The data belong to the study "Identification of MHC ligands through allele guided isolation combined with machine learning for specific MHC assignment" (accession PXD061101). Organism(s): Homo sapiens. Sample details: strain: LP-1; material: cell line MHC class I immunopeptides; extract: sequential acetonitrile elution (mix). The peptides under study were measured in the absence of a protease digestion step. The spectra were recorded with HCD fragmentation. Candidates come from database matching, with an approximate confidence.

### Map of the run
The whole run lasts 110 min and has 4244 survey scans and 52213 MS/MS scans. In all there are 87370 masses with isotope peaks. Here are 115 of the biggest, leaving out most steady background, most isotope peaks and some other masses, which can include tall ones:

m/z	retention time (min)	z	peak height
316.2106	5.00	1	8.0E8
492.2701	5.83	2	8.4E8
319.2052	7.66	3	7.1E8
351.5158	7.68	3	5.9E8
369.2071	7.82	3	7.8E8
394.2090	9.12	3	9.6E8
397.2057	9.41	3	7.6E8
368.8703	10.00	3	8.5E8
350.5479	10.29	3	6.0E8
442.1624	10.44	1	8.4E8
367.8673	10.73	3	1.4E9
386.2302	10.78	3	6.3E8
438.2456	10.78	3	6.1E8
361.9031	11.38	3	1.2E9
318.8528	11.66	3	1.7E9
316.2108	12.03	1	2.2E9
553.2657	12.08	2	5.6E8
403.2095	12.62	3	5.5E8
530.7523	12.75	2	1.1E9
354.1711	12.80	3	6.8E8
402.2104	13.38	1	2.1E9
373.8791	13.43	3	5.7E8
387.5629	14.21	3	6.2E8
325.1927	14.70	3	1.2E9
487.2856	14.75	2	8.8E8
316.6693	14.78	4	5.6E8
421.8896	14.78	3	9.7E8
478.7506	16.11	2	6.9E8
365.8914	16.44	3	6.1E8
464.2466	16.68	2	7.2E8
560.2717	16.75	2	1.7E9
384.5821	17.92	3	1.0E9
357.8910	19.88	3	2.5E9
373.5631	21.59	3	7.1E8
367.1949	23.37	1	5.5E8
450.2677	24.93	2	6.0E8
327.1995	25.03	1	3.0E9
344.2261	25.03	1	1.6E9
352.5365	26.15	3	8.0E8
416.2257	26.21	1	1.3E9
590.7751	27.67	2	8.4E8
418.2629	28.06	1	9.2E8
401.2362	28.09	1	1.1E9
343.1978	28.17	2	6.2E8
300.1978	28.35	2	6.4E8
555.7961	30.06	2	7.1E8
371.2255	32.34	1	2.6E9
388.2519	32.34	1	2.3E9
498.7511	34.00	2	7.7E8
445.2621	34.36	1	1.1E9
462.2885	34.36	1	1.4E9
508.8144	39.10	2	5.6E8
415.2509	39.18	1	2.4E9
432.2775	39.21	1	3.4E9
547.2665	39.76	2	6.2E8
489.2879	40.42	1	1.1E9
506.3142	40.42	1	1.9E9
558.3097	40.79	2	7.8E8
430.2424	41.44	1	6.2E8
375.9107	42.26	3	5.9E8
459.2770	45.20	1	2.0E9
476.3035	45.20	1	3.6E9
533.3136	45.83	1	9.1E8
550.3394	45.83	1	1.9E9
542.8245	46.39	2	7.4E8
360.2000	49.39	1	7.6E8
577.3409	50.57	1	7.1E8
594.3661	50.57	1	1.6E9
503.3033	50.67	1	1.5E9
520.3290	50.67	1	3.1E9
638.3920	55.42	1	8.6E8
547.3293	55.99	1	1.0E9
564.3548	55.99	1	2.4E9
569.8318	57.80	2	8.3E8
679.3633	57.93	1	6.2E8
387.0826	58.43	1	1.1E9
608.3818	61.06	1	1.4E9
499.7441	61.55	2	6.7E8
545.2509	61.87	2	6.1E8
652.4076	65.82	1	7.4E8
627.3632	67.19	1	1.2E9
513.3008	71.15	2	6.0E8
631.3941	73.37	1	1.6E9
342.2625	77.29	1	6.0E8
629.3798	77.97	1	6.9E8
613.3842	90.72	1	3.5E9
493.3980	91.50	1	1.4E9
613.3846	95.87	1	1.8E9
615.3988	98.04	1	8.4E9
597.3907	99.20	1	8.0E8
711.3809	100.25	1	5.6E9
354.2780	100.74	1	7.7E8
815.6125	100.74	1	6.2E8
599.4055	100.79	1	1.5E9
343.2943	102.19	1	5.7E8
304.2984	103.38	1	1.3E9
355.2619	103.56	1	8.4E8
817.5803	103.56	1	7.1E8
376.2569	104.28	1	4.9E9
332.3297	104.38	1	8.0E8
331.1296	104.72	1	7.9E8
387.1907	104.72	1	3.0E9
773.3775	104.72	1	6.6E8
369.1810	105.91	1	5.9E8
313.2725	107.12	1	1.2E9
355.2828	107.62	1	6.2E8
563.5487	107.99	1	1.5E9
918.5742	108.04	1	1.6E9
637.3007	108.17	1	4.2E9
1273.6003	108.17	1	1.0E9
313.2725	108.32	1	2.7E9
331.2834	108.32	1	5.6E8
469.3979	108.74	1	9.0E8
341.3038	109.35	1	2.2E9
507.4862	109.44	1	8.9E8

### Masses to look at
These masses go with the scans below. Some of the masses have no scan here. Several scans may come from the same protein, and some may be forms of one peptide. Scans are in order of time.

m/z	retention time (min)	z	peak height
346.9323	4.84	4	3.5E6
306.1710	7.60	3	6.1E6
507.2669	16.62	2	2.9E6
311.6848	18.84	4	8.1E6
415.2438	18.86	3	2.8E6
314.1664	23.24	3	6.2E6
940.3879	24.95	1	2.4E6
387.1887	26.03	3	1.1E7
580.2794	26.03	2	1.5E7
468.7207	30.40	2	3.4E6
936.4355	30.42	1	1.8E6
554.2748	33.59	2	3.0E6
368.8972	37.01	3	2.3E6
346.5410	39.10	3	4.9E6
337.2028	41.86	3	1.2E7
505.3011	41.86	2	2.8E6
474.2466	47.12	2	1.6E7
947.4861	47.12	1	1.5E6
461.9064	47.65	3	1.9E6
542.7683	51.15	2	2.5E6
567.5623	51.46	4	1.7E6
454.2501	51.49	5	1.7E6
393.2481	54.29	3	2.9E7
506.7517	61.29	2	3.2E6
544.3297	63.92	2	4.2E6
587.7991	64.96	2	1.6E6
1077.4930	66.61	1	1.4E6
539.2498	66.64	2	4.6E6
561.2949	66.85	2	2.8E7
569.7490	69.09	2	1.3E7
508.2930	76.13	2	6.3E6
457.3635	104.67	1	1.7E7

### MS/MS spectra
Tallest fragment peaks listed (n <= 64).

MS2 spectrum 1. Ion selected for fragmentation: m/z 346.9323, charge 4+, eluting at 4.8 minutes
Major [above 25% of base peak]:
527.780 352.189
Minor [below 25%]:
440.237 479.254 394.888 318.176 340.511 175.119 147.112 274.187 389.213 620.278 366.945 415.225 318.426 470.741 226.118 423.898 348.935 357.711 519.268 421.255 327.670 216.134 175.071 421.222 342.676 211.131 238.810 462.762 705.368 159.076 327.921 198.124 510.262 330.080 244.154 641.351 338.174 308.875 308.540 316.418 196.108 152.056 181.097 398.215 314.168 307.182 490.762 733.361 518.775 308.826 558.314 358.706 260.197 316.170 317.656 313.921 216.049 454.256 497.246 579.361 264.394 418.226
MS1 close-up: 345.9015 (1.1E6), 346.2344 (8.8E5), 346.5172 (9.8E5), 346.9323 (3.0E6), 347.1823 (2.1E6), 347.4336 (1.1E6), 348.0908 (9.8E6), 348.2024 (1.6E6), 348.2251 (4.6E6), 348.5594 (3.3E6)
Peak assignments:
175.119  y1 +R
274.187  y2 +V
421.255  y3 +F
211.131  y3^2
558.314  y4 +H
357.711  y5^2 +R
238.810  y5^3
415.225  y6^2 +D
479.254  y7^2 +Q
527.780  y8^2 +P
352.189  y8^3
264.394  y8^4
394.888  y9^3 +K
423.898  y10^3 +S
318.176  y10^4
470.741  y7-17^2
518.775  y8-18^2
519.268  y8-17^2
175.071  a2
342.676  precursor-17^4
198.124  internal-PQ-28
216.134  internal-SK
226.118  internal-PQ
497.246  internal-PQDR
318.426  y10^4 iso1
Possible identities:
1. DSKPQDRHFVR: 99%
Protein: Threonylcarbamoyladenosine tRNA methylthiotransferase (CDKAL1, Q5VV42)

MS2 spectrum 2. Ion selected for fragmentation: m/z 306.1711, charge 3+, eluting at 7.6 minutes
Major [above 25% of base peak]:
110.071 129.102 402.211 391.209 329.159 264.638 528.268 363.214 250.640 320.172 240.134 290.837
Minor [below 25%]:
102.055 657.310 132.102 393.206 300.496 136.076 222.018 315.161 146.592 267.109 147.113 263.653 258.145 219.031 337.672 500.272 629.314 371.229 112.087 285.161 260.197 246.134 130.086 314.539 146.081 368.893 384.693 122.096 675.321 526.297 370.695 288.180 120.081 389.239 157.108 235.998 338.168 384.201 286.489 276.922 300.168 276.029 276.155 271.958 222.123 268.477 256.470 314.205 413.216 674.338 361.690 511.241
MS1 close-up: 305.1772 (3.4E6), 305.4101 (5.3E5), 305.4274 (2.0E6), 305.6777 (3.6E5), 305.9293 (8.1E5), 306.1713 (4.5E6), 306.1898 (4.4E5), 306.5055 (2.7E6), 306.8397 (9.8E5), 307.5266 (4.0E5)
Peak assignments: none
Possible identities: none found

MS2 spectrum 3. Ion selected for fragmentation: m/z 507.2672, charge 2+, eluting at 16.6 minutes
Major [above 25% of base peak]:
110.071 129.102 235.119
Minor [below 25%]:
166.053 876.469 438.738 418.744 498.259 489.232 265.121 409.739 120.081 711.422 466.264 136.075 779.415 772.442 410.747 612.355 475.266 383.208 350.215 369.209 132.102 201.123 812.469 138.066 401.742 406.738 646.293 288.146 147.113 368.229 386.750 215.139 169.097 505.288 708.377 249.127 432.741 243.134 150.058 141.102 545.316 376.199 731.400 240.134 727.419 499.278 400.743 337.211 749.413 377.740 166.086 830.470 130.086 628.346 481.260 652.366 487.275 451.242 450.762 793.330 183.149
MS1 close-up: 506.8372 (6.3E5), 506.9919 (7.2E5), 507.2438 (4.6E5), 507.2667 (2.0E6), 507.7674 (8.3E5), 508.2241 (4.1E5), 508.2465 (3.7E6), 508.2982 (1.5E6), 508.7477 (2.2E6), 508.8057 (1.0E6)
Peak assignments:
166.053  y1 +M[+15.9949]
265.121  y2 +V
708.377  y6
779.415  y7 +A
876.469  y8 +P
438.738  y8^2
235.119  b2 +HP
505.288  b5 +AAK
749.413  b7 +MI
201.123  y2-64
812.469  y8-64
406.738  y8-64^2
288.146  b3-18
487.275  b5-18
731.400  b7-18
830.470  b8-18
475.266  precursor-64^2
498.259  precursor-18^2
141.102  internal-PA-28
169.097  internal-PA
240.134  internal-PAA
368.229  internal-PAAK
612.355  internal-PAAKMI
110.071  imm H
Possible identities:
1. HPAAKMIVM[+15.9949]: 90%
2. HPAAKM[+15.9949]IVM: 5%
Positional isomers that this scan does not fully resolve.
Protein: T-complex protein 1 subunit theta (CCT8, P50990)

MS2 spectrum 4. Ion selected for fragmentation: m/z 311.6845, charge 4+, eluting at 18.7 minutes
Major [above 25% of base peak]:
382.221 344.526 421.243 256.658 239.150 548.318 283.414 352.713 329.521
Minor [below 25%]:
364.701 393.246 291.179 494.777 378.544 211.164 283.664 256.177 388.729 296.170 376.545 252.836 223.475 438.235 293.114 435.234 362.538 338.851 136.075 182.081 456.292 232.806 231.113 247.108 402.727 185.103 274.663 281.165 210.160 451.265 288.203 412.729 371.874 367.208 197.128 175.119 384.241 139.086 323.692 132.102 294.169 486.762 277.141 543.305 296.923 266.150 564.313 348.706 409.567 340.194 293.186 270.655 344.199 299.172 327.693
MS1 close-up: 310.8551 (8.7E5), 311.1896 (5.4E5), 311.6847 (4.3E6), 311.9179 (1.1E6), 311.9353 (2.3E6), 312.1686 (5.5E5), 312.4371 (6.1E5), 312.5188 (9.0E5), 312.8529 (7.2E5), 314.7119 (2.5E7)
Peak assignments:
132.102  y1 +L
288.203  y2 +R
451.265  y3 +Y
548.318  y4 +P
274.663  y4^2
352.713  y5^2 +R
421.243  y6^2 +H
281.165  y6^3
494.777  y7^2 +F
382.221  y8^3 +R
256.177  b2 +VR
270.655  b4^2 +FH
348.706  b5^2 +R
232.806  b5^3
266.150  y4-17^2
344.199  y5-17^2
412.729  y6-17^2
564.313  y8-17^2
239.150  b2-17
340.194  b5-17^2
294.169  internal-HR
136.075  imm Y
Possible identities:
1. VRFHRPYRL: 99%
Protein: Zinc finger protein 574 (ZNF574, Q6ZN55)

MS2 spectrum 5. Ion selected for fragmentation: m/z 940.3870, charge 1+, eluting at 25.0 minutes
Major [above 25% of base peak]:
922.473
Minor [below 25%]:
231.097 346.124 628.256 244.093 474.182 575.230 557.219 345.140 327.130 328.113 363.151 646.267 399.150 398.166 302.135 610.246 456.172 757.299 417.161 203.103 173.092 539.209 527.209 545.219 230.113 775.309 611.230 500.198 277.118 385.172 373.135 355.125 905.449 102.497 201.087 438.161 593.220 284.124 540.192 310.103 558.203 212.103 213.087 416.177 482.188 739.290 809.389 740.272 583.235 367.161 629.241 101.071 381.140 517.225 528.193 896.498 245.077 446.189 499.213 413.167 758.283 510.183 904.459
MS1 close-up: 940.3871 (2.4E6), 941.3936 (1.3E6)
Peak assignments:
231.097  b2 +TE
346.124  b3 +D
474.182  b4 +Q
575.230  b5 +T
646.267  b6 +A
775.309  b7 +E
277.118  y2-18
456.172  b4-18
557.219  b5-18
558.203  b5-17
628.256  b6-18
629.241  b6-17
757.299  b7-18
758.283  b7-17
203.103  a2
446.189  a4
284.124  internal-TAE-18
302.135  internal-TAE
327.130  internal-DQT-18
345.140  internal-DQT
355.125  internal-EDQ-18
373.135  internal-EDQ
416.177  internal-DQTA
101.071  imm Q
Possible identities:
1. TEDQTAEF: 99%
Protein: Myosin light polypeptide 6 (MYL6, P60660)

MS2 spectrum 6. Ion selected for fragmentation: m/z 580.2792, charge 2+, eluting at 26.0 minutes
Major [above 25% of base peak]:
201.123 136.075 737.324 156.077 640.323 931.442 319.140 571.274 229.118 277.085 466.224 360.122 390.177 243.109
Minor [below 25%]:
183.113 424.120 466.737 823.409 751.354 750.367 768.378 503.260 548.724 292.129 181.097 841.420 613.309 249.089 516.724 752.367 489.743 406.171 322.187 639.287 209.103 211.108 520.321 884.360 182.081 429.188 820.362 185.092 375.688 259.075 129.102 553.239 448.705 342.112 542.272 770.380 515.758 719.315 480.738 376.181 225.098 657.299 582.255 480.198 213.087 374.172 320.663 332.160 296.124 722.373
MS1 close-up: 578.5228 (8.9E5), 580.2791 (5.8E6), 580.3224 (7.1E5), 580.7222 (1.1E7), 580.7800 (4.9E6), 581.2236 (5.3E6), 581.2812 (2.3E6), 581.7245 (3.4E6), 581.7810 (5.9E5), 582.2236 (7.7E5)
Peak assignments:
182.081  y1 +Y
319.140  y2 +H
390.177  y3 +A
503.260  y4 +L
640.323  y5 +H
320.663  y5^2
768.378  y6 +Q
931.442  y7 +Y
466.224  y7^2
515.758  y8^2 +V
229.118  b2 +EV
657.299  b5 +YQH
770.380  b6 +L
841.420  b7 +A
489.743  b8^2 +H
751.354  y6-17
376.181  y6-17^2
211.108  b2-18
374.172  b3-18
639.287  b5-18
752.367  b6-18
823.409  b7-18
480.738  b8-18^2
201.123  a2
571.274  precursor-18^2
209.103  internal-AH
292.129  internal-YQ
322.187  internal-HLA
429.188  internal-YQH
542.272  internal-YQHL
136.075  imm Y
Possible identities:
1. EVYQHLAHY: 99%
Protein: E3 ubiquitin-protein ligase UBR2 (UBR2, Q8IWV8)

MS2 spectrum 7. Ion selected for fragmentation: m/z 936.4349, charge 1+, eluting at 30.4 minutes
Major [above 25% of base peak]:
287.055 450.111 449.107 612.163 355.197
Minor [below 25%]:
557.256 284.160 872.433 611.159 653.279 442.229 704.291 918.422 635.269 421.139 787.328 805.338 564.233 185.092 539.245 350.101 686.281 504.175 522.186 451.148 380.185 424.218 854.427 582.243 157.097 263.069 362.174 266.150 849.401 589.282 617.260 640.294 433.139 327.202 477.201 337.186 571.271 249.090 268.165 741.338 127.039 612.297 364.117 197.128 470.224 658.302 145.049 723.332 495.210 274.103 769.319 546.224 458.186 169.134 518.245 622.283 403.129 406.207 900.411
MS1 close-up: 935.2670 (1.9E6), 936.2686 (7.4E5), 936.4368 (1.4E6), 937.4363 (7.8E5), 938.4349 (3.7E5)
Peak assignments:
380.185  y3 +M[+15.9949]TL
495.210  y4 +D
582.243  y5 +S
653.279  y6 +A
849.401  y8 +PV
185.092  b2 +SP
284.160  b3 +V
355.197  b4 +A
442.229  b5 +S
557.256  b6 +D
704.291  b7 +M[+15.9949]
805.338  b8 +T
362.174  y3-18
477.201  y4-18
518.245  y5-64
564.233  y5-18
589.282  y6-64
635.269  y6-18
337.186  b4-18
424.218  b5-18
539.245  b6-18
640.294  b7-64
686.281  b7-18
741.338  b8-64
787.328  b8-18
157.097  a2
327.202  a4
872.433  precursor-64
918.422  precursor-18
268.165  internal-PVA
274.103  internal-ASD
350.101  internal-SDM[+15.9949]
364.117  internal-DM[+15.9949]T
421.139  internal-ASDM[+15.9949]
451.148  internal-SDM[+15.9949]T
470.224  internal-PVASD
617.260  internal-PVASDM[+15.9949]
Possible identities:
1. SPVASDM[+15.9949]TL: 99%
Protein: E3 ubiquitin-protein ligase UBR2 (UBR2, Q8IWV8)

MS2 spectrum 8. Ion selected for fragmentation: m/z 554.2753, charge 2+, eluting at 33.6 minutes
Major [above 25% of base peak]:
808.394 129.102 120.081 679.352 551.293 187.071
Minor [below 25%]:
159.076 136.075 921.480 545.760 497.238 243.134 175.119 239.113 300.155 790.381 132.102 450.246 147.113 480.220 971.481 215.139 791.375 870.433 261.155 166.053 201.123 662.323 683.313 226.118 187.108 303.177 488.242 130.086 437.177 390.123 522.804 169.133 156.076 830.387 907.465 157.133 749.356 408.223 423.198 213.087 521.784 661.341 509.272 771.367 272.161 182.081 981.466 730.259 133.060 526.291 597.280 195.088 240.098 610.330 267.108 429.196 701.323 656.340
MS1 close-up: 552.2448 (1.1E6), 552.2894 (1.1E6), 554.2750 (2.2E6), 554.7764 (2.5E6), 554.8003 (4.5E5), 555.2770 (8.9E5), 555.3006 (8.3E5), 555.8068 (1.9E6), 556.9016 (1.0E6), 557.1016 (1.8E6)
Peak assignments:
175.119  y1 +R
303.177  y2 +Q
450.246  y3 +F
551.293  y4 +T
679.352  y5 +Q
808.394  y6 +E
921.480  y7 +I
187.071  b2 +DA
300.155  b3 +I
429.196  b4 +E
661.341  y5-18
662.323  y5-17
790.381  y6-18
791.375  y6-17
159.076  a2
272.161  a3
545.760  precursor-17^2
215.139  internal-IE-28
243.134  internal-IE
120.081  imm F
Possible identities:
1. DAIEQTFQR: 99%
Protein: Cell division cycle-associated protein 2 (CDCA2, Q69YH5)

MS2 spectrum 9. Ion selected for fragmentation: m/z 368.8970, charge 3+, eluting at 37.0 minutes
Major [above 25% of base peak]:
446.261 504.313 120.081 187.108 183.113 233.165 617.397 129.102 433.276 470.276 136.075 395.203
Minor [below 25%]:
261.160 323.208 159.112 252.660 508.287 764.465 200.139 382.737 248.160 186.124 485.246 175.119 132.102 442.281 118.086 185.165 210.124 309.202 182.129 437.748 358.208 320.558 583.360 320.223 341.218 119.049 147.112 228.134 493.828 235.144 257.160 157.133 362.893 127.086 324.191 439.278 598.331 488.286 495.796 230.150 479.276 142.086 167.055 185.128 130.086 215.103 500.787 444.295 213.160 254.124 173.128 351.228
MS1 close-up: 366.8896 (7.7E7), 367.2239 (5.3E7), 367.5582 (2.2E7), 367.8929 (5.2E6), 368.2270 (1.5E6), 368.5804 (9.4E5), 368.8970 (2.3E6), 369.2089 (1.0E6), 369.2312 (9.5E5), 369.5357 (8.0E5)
Peak assignments:
147.112  y1 +K
248.160  y2 +T
433.276  y4 +GK
504.313  y5 +A
252.660  y5^2
617.397  y6 +L
309.202  y6^2
764.465  y7 +F
382.737  y7^2
439.278  y8^2 +L
228.134  b2 +QV
341.218  b3 +L
488.286  b4 +F
129.102  y1-18
130.086  y1-17
230.150  y2-18
210.124  b2-18
323.208  b3-18
324.191  b3-17
470.276  b4-18
583.360  b5-18
200.139  a2
362.893  precursor-18^3
157.133  internal-LA-28
185.128  internal-LA
185.165  internal-VL-28
186.124  internal-GK
213.160  internal-VL
233.165  internal-LF-28
257.160  internal-AGK
261.160  internal-LF
358.208  internal-AGKT
120.081  imm F
Possible identities:
1. QVLFLAGKTK: 99%
Protein: E3 ubiquitin-protein ligase UBR2 (UBR2, Q8IWV8)

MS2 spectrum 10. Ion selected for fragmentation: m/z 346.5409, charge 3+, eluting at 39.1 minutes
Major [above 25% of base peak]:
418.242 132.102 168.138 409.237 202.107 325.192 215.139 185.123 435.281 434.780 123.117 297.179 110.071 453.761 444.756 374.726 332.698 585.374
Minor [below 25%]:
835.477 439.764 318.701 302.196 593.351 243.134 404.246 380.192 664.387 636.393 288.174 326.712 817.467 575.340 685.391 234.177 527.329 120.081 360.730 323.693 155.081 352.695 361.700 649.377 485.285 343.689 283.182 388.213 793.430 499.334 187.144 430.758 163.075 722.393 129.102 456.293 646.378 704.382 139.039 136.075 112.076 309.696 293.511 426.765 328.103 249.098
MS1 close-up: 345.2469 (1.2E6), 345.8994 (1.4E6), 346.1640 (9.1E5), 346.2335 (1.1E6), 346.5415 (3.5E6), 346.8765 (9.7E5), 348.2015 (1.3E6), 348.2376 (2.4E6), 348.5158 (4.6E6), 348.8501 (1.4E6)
Peak assignments:
132.102  y1 +L
243.134  b2 +LE
380.192  b3 +H
649.377  b5 +LR
325.192  b5^2
374.726  b6^2 +V
835.477  b7 +S
418.242  b7^2
453.761  b8^2 +A
527.329  y5-18
817.467  b7-18
409.237  b7-18^2
444.756  b8-18^2
215.139  a2
456.293  internal-LRVS
110.071  imm H
Possible identities:
1. LEHLRVSAL: 99%
Protein: Maestro heat-like repeat-containing protein family member 1 (MROH1, Q8NDA8)

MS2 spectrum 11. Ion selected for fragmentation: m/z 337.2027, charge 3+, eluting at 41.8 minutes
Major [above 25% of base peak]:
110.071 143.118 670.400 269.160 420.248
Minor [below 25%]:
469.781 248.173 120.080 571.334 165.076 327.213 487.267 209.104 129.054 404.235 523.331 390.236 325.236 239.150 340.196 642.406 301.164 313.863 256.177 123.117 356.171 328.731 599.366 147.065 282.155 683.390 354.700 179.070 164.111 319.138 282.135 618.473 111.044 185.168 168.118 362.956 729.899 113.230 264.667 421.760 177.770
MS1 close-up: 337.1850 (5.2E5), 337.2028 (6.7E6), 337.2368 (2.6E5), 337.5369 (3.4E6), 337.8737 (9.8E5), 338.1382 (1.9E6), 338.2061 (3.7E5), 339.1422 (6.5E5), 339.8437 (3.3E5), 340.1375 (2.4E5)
Peak assignments:
269.160  y2 +HL
340.196  y3 +A
487.267  y4 +F
683.390  y6 +PV
420.248  y7^2 +R
469.781  y8^2 +V
327.213  b3 +AVR
164.111  b3^2
523.331  b5 +PV
670.400  b6 +F
143.118  a2
642.406  a6
209.104  internal-AH
256.177  internal-VR
356.171  internal-FAH
110.071  imm H
120.080  imm F
Possible identities:
1. AVRPVFAHL: 99%
Protein: Protein EFR3 homolog A (EFR3A, Q14156)

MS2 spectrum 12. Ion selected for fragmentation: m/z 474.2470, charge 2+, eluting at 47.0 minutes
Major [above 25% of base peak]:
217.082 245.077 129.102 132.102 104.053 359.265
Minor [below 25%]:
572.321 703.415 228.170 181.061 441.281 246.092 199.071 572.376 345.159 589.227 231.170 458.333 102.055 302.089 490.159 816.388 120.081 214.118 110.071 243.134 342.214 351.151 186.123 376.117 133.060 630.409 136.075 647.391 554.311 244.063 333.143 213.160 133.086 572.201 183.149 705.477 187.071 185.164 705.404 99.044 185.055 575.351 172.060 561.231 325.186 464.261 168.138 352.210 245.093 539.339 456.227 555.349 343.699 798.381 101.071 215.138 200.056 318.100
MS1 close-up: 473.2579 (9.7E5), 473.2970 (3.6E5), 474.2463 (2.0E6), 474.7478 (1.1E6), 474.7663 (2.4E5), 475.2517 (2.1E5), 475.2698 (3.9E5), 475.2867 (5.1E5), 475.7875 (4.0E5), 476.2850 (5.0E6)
Peak assignments:
132.102  y1 +L
231.170  y2 +V
359.265  y3 +K
458.333  y4 +V
572.376  y5 +N
703.415  y6 +M
352.210  y6^2
245.077  b2 +DE
376.117  b3 +M
490.159  b4 +N
589.227  b5 +V
816.388  b7 +KV
213.160  y2-18
555.349  y5-17
343.699  y6-17^2
572.201  b5-17
798.381  b7-18
217.082  a2
561.231  a5
186.123  internal-NV-28
214.118  internal-NV
228.170  internal-VK
246.092  internal-MN
342.214  internal-NVK
345.159  internal-MNV
441.281  internal-NVKV
102.055  imm E
104.053  imm M
Possible identities:
1. DEMNVKVL: 99%
Protein: Myosin light polypeptide 6 (MYL6, P60660)

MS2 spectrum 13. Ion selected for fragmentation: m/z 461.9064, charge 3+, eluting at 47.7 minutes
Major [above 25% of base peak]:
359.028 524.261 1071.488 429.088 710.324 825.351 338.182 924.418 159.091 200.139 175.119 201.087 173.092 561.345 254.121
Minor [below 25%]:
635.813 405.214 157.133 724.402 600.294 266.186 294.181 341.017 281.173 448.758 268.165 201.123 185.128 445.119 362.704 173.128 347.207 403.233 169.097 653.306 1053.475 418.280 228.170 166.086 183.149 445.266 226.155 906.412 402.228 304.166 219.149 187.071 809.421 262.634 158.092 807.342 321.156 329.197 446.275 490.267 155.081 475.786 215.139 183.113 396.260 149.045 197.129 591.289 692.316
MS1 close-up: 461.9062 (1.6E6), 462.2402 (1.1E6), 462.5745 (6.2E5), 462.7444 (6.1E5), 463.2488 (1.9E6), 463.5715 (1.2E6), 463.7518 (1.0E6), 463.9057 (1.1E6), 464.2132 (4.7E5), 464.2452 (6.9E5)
Peak assignments:
175.119  y1 +R
338.182  y2 +Y
524.261  y3 +W
262.634  y3^2
653.306  y4 +E
710.324  y5 +G
825.351  y6 +D
924.418  y7 +V
1071.488  y8 +F
600.294  y9^2 +K
635.813  y10^2 +A
185.128  b2 +IA
158.092  y1-17
321.156  y2-17
254.121  y3-17^2
692.316  y5-18
807.342  y6-18
906.412  y7-18
1053.475  y8-18
591.289  y9-18^2
157.133  a2
187.071  internal-GE
200.139  internal-AK
347.207  internal-AKF
446.275  internal-AKFV
490.267  internal-KFVD
159.091  imm W
Possible identities:
1. IAKFVDGEWYR: 99%
Protein: Staphylococcal nuclease domain-containing protein 1 (SND1, Q7KZF4)

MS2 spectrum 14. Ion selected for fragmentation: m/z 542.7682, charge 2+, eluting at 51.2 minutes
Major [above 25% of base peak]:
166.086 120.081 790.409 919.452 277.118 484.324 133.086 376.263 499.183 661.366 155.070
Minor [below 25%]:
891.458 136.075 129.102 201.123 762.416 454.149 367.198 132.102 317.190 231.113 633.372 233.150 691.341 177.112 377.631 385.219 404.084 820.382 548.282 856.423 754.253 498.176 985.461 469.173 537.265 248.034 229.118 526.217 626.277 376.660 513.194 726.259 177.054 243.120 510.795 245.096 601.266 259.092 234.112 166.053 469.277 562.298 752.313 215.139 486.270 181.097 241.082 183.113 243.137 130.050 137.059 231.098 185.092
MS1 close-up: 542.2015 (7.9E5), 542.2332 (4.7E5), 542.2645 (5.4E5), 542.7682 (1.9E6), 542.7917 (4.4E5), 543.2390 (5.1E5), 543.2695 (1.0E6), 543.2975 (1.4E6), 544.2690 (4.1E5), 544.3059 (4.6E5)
Peak assignments:
166.086  y1 +F
856.423  y6
985.461  y7 +E
229.118  b2 +VE
385.219  b3 +R
548.282  b4 +Y
661.366  b5 +L
790.409  b6 +E
919.452  b7 +E
277.118  y2-18
201.123  a2
633.372  a5
762.416  a6
891.458  a7
231.098  internal-EE-28
241.082  internal-EE-18
259.092  internal-EE
562.298  internal-ERYL
120.081  imm F
136.075  imm Y
Possible identities:
1. VERYLEEF: 99%
Protein: Inositol-pentakisphosphate 2-kinase (IPPK, Q9H8X2)

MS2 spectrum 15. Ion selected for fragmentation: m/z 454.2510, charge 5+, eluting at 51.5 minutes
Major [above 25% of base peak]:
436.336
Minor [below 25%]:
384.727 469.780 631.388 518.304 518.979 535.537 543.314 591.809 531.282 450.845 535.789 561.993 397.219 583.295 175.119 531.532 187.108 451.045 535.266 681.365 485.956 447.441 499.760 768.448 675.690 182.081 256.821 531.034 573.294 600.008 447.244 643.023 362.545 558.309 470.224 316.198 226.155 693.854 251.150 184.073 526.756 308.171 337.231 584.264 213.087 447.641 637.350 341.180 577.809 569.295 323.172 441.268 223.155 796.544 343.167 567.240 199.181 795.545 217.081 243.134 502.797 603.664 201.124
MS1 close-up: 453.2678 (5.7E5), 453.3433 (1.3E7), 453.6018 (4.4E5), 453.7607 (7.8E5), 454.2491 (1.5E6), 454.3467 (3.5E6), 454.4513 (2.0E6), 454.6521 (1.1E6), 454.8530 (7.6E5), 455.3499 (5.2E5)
Peak assignments:
175.119  y1 +R
518.304  y4 +SQK
631.388  y5 +L
316.198  y5^2
768.448  y6 +H
384.727  y6^2
256.821  y6^3
441.268  y7^2 +L
469.780  y8^2 +G
543.314  y9^2 +F
362.545  y9^3
485.956  y12^3 +RTL
518.979  y13^3 +V
561.993  y14^3 +E
600.008  y15^3 +N
643.023  y16^3 +E
681.365  y17^3 +D
226.155  b2 +KP
341.180  b3 +D
470.224  b4 +E
584.264  b5 +N
535.266  b9^2
591.809  b10^2 +L
693.854  b12^2 +FG
323.172  b3-18
567.240  b5-17
526.756  b9-17^2
583.295  b10-17^2
450.845  precursor-17^5
201.124  internal-LS
213.087  internal-PD
223.155  internal-LH-28
251.150  internal-LH
308.171  internal-GLH
451.045  precursor-17^5 iso1
Possible identities:
1. KPDENEVRTLFGLHLSQKR: 99%
Protein: Bifunctional purine biosynthesis protein ATIC (ATIC, P31939)

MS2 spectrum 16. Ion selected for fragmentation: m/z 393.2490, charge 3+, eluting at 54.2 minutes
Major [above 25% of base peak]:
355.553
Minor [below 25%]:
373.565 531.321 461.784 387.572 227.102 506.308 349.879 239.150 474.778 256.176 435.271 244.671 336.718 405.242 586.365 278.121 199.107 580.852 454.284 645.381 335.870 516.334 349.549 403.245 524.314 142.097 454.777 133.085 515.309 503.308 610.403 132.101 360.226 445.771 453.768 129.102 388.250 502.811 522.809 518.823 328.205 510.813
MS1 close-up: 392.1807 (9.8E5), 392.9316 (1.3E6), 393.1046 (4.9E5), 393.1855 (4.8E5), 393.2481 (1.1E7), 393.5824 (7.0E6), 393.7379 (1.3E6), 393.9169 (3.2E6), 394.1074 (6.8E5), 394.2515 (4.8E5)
Peak assignments:
132.101  y1 +L
435.271  y3 +FR
506.308  y4 +A
388.250  y6^2 +LR
461.784  y7^2 +F
360.226  y8^3 +R
256.176  b2 +VR
403.245  b3 +F
516.334  b4 +L
336.718  b5^2 +R
445.771  b7^2 +AF
645.381  y5-17
531.321  y8-17^2
239.150  b2-17
328.205  b5-17^2
515.309  b8-17^2
387.572  precursor-17^3
Possible identities:
1. VRFLRAFRL: 99%
Protein: Nicotinate phosphoribosyltransferase (NAPRT, Q6XQN6)

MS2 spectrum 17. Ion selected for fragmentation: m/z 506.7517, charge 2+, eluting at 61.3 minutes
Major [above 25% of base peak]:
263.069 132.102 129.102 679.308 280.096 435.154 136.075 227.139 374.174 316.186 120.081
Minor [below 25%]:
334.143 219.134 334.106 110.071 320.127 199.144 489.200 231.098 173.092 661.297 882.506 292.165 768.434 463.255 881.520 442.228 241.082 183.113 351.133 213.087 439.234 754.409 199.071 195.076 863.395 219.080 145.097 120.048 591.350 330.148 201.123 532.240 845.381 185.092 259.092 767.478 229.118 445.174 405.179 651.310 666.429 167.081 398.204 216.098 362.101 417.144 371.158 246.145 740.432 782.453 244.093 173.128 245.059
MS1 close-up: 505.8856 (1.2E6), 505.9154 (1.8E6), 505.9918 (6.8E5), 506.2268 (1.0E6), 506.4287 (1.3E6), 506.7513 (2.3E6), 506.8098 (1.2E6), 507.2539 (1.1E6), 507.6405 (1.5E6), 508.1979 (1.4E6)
Peak assignments:
132.102  y1 +L
219.134  y2 +S
316.186  y3 +P
463.255  y4 +F
591.350  y5 +K
754.409  y6 +Y
442.228  y7^2 +E
259.092  b2 +EE
201.123  y2-18
241.082  b2-18
532.240  b4-18
679.308  b5-18
863.395  b7-18
231.098  a2
439.234  internal-YKF
120.081  imm F
136.075  imm Y
Possible identities:
1. EEYKFPSL: 99%
Protein: Threonylcarbamoyladenosine tRNA methylthiotransferase (CDKAL1, Q5VV42)

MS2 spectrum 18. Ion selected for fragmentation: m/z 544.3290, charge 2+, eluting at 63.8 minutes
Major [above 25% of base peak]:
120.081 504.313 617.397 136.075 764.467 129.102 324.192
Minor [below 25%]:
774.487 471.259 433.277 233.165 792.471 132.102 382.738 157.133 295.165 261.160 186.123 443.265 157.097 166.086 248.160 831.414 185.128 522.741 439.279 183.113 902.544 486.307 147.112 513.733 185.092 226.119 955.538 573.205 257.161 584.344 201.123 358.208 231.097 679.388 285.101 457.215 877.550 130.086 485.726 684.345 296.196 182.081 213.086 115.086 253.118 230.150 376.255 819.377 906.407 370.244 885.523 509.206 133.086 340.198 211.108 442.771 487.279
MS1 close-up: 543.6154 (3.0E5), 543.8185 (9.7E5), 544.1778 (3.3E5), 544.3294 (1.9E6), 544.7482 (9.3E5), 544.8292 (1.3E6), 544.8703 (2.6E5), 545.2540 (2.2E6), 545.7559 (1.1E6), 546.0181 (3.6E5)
Compared with scan 9, the neutral mass is about 17.03 Da lighter. Shared peaks include that scan's y1, y2, y4, y5, y6, y7, y7^2 and y8^2. Moved by the same mass: scan 9's b2 to 211.108, b3 to 324.192, b4 to 471.259.
Peak assignments:
147.112  y1 +K
248.160  y2 +T
376.255  y3 +K
433.277  y4 +G
504.313  y5 +A
617.397  y6 +L
764.467  y7 +F
382.738  y7^2
877.550  y8 +L
439.279  y8^2
211.108  b2 +[-17.0265]-QV
324.192  b3 +L
471.259  b4 +F
584.344  b5 +L
129.102  y1-18
130.086  y1-17
230.150  y2-18
486.307  y5-18
183.113  a2
296.196  a3
443.265  a4
157.133  internal-LA-28
185.128  internal-LA
186.123  internal-GK
233.165  internal-LF-28
257.161  internal-AGK
261.160  internal-LF
358.208  internal-AGKT
370.244  internal-LAGK
120.081  imm F
Possible identities:
1. [-17.0265]-QVLFLAGKTK: 99%
Protein: E3 ubiquitin-protein ligase UBR2 (UBR2, Q8IWV8)
Probably mixed in: SPQPRLIYL (2+, m/z 543.82): y1 132.102, b2 185.092, y2 295.165, b6 679.388, y6 774.487, b7 792.471, y7 902.544, b8 955.538

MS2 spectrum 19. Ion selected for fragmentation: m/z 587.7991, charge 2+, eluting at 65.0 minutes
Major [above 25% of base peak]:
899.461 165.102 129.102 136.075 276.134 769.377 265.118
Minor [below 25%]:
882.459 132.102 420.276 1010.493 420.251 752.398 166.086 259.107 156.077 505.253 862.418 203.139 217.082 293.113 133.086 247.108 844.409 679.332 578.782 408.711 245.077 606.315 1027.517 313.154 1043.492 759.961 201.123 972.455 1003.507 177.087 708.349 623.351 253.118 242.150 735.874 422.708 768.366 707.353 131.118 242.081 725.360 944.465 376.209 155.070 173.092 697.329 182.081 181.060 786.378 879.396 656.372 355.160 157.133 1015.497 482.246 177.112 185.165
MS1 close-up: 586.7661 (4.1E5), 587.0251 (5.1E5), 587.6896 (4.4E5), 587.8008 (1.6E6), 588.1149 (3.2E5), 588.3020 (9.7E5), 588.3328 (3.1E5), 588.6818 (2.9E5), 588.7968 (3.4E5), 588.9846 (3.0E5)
Peak assignments:
132.102  y1 +L
203.139  y2 +A
623.351  y5 +RYT
752.398  y6 +E
899.461  y7 +F
1027.517  y8 +Q
276.134  b2 +FQ
708.349  b5 +FER
972.455  b7 +YT
1043.492  b8 +A
1010.493  y8-17
505.253  y8-18^2
259.107  b2-17
944.465  a7
1015.497  a8
136.075  imm Y
Possible identities:
1. FQFERYTAL: 99%
Protein: E3 ubiquitin-protein ligase UBR2 (UBR2, Q8IWV8)
Probably mixed in: EYIYRHFF (2+, m/z 587.79): y1 166.086, b2 293.113, y2 313.154, y4 606.315, b5 725.360, y5 769.377, b6 862.418, y6 882.459

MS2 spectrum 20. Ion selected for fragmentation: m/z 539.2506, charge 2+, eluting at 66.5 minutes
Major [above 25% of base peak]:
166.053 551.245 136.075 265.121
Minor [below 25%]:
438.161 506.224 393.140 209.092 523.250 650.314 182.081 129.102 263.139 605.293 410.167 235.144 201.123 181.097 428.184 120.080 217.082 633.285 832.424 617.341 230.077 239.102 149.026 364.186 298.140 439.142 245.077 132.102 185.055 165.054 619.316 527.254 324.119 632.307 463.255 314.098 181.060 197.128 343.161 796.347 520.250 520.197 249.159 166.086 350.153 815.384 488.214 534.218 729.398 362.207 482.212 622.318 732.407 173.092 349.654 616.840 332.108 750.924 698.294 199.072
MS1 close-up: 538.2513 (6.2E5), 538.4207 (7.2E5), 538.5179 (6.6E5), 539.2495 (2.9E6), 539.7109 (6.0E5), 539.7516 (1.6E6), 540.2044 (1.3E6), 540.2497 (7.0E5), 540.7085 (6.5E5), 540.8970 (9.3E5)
Peak assignments:
166.053  y1 +M[+15.9949]
265.121  y2 +V
428.184  y3 +Y
527.254  y4 +V
209.092  b2 +[-17.0265]-QP
324.119  b3 +D
438.161  b4 +N
551.245  b5 +I
650.314  b6 +V
201.123  y2-64
364.186  y3-64
463.255  y4-64
534.218  b5-17
632.307  b6-18
633.285  b6-17
796.347  b7-17
181.097  a2
410.167  a4
523.250  a5
622.318  a6
230.077  internal-DN
235.144  internal-VY-28
263.139  internal-VY
343.161  internal-DNI
362.207  internal-VYV
136.075  imm Y
Possible identities:
1. [-17.0265]-QPDNIVYVM[+15.9949]: 99%
Protein: Signal recognition particle subunit SRP54 (SRP54, P61011)

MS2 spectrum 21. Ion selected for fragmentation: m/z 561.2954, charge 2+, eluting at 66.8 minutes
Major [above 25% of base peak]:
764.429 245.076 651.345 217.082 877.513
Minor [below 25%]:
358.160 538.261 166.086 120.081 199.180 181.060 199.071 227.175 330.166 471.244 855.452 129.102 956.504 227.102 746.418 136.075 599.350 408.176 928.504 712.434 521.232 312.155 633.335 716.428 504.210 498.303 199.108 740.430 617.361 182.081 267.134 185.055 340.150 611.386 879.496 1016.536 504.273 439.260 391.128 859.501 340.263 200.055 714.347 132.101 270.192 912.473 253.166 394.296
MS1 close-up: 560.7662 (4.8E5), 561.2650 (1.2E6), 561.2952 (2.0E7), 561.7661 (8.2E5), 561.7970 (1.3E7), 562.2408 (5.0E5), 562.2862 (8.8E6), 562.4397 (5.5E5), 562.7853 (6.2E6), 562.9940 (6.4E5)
Peak assignments:
166.086  y1 +F
267.134  y2 +T
538.261  y4 +RD
651.345  y5 +I
764.429  y6 +L
877.513  y7 +I
439.260  y7^2
245.076  b2 +DE
358.160  b3 +I
471.244  b4 +L
740.430  b6 +IR
855.452  b7 +D
956.504  b8 +T
521.232  y4-17
633.335  y5-18
746.418  y6-18
859.501  y7-18
340.150  b3-18
217.082  a2
330.166  a3
712.434  a6
928.504  a8
199.180  internal-IL-28
227.175  internal-IL
270.192  internal-IR
498.303  internal-LIRD
120.081  imm F
Possible identities:
1. DEILIRDTF: 99%
Protein: Glutaryl-CoA dehydrogenase, mitochondrial (GCDH, Q92947)
Probably mixed in: M[+15.9949]ENLPLPEY (2+, m/z 561.26): y1 182.081, b3 391.128, y3 408.176, b4 504.210, b6 714.347

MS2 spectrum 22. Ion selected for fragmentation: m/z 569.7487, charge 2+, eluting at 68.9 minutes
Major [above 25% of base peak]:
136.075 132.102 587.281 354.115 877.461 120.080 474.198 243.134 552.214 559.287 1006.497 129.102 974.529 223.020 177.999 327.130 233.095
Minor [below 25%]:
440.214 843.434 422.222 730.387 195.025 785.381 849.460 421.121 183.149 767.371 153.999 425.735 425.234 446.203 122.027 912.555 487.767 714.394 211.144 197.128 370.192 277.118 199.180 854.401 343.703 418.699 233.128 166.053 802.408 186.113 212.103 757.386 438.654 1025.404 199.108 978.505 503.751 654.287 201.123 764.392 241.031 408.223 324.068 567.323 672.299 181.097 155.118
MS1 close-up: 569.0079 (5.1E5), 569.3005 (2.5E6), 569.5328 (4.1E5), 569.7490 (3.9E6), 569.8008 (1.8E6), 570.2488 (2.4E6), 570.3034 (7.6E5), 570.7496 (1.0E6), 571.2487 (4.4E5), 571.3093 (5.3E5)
Peak assignments: none
Possible identities: no peptide assigned

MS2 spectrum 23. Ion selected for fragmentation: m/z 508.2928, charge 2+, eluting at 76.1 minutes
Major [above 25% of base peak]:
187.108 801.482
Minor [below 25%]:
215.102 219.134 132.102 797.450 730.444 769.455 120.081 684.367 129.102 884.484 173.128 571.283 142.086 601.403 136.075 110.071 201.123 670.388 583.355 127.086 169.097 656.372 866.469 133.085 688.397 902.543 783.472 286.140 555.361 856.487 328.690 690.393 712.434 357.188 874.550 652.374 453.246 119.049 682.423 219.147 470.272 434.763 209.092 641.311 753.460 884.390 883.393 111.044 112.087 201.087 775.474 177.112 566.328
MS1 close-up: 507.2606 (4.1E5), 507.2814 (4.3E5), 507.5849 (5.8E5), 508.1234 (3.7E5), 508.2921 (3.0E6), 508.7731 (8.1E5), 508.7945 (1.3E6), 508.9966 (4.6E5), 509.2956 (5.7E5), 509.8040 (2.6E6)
Peak assignments:
132.102  y1 +L
219.134  y2 +S
601.403  y5 +RLL
730.444  y6 +E
801.482  y7 +A
215.102  b2 +DV
286.140  b3 +A
571.283  b5 +ER
684.367  b6 +L
797.450  b7 +L
884.484  b8 +S
201.123  y2-18
712.434  y6-18
783.472  y7-18
866.469  b8-18
187.108  a2
656.372  a6
769.455  a7
856.487  a8
201.087  internal-AE
357.188  internal-AER
470.272  internal-AERL
112.087  imm R-17
Possible identities:
1. DVAERLLSL: 99%
Protein: Maestro heat-like repeat-containing protein family member 1 (MROH1, Q8NDA8)

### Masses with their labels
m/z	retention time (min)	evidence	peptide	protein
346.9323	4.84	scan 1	DSKPQDRHFVR	CDKAL1
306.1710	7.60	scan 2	not assigned	-
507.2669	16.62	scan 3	HPAAKMIVM[+15.9949] (site uncertain)	CCT8
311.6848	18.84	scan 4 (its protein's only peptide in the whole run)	VRFHRPYRL	ZNF574 (rests on one peptide)
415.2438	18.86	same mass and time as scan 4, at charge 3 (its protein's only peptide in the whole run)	VRFHRPYRL	ZNF574 (rests on one peptide)
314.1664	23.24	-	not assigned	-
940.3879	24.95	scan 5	TEDQTAEF	MYL6
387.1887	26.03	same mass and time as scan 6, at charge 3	EVYQHLAHY	UBR2
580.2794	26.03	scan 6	EVYQHLAHY	UBR2
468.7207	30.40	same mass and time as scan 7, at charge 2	SPVASDM[+15.9949]TL	UBR2
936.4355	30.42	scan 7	SPVASDM[+15.9949]TL	UBR2
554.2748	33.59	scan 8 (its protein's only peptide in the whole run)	DAIEQTFQR	CDCA2 (rests on one peptide)
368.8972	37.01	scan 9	QVLFLAGKTK	UBR2
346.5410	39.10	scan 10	LEHLRVSAL	MROH1
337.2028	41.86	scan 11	AVRPVFAHL	EFR3A
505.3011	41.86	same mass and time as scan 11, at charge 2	AVRPVFAHL	EFR3A
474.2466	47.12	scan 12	DEMNVKVL	MYL6
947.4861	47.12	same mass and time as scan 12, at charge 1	DEMNVKVL	MYL6
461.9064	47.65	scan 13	IAKFVDGEWYR	SND1
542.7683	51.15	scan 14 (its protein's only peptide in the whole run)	VERYLEEF	IPPK (rests on one peptide)
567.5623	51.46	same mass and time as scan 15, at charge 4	KPDENEVRTLFGLHLSQKR	ATIC
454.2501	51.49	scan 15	KPDENEVRTLFGLHLSQKR	ATIC
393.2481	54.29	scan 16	VRFLRAFRL	NAPRT
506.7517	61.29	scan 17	EEYKFPSL	CDKAL1
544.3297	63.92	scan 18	[-17.0265]-QVLFLAGKTK	UBR2
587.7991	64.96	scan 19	FQFERYTAL	UBR2
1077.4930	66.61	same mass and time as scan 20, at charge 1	[-17.0265]-QPDNIVYVM[+15.9949]	SRP54
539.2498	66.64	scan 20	[-17.0265]-QPDNIVYVM[+15.9949]	SRP54
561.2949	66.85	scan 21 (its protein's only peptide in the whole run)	DEILIRDTF	GCDH (rests on one peptide)
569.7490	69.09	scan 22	not assigned	-
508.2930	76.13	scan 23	DVAERLLSL	MROH1
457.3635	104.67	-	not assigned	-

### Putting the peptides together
- Scans 1 and 17: 2 peptides of Threonylcarbamoyladenosine tRNA methylthiotransferase (CDKAL1, Q5VV42). These scans cover residues 21-31 and 382-389 of its 579 residues.
- Scans 5 and 12: 2 peptides of Myosin light polypeptide 6 (MYL6, P60660). These scans cover residues 5-12 and 58-65 of its 151 residues.
- Scans 6, 7, 9, 18 and 19: 4 peptides of E3 ubiquitin-protein ligase UBR2 (UBR2, Q8IWV8). These scans cover residues 37-45, 458-466, 1081-1089 and 1680-1689 of its 1755 residues.
- Scans 10 and 23: 2 peptides of Maestro heat-like repeat-containing protein family member 1 (MROH1, Q8NDA8). These scans cover residues 951-959 and 1011-1019 of its 1641 residues.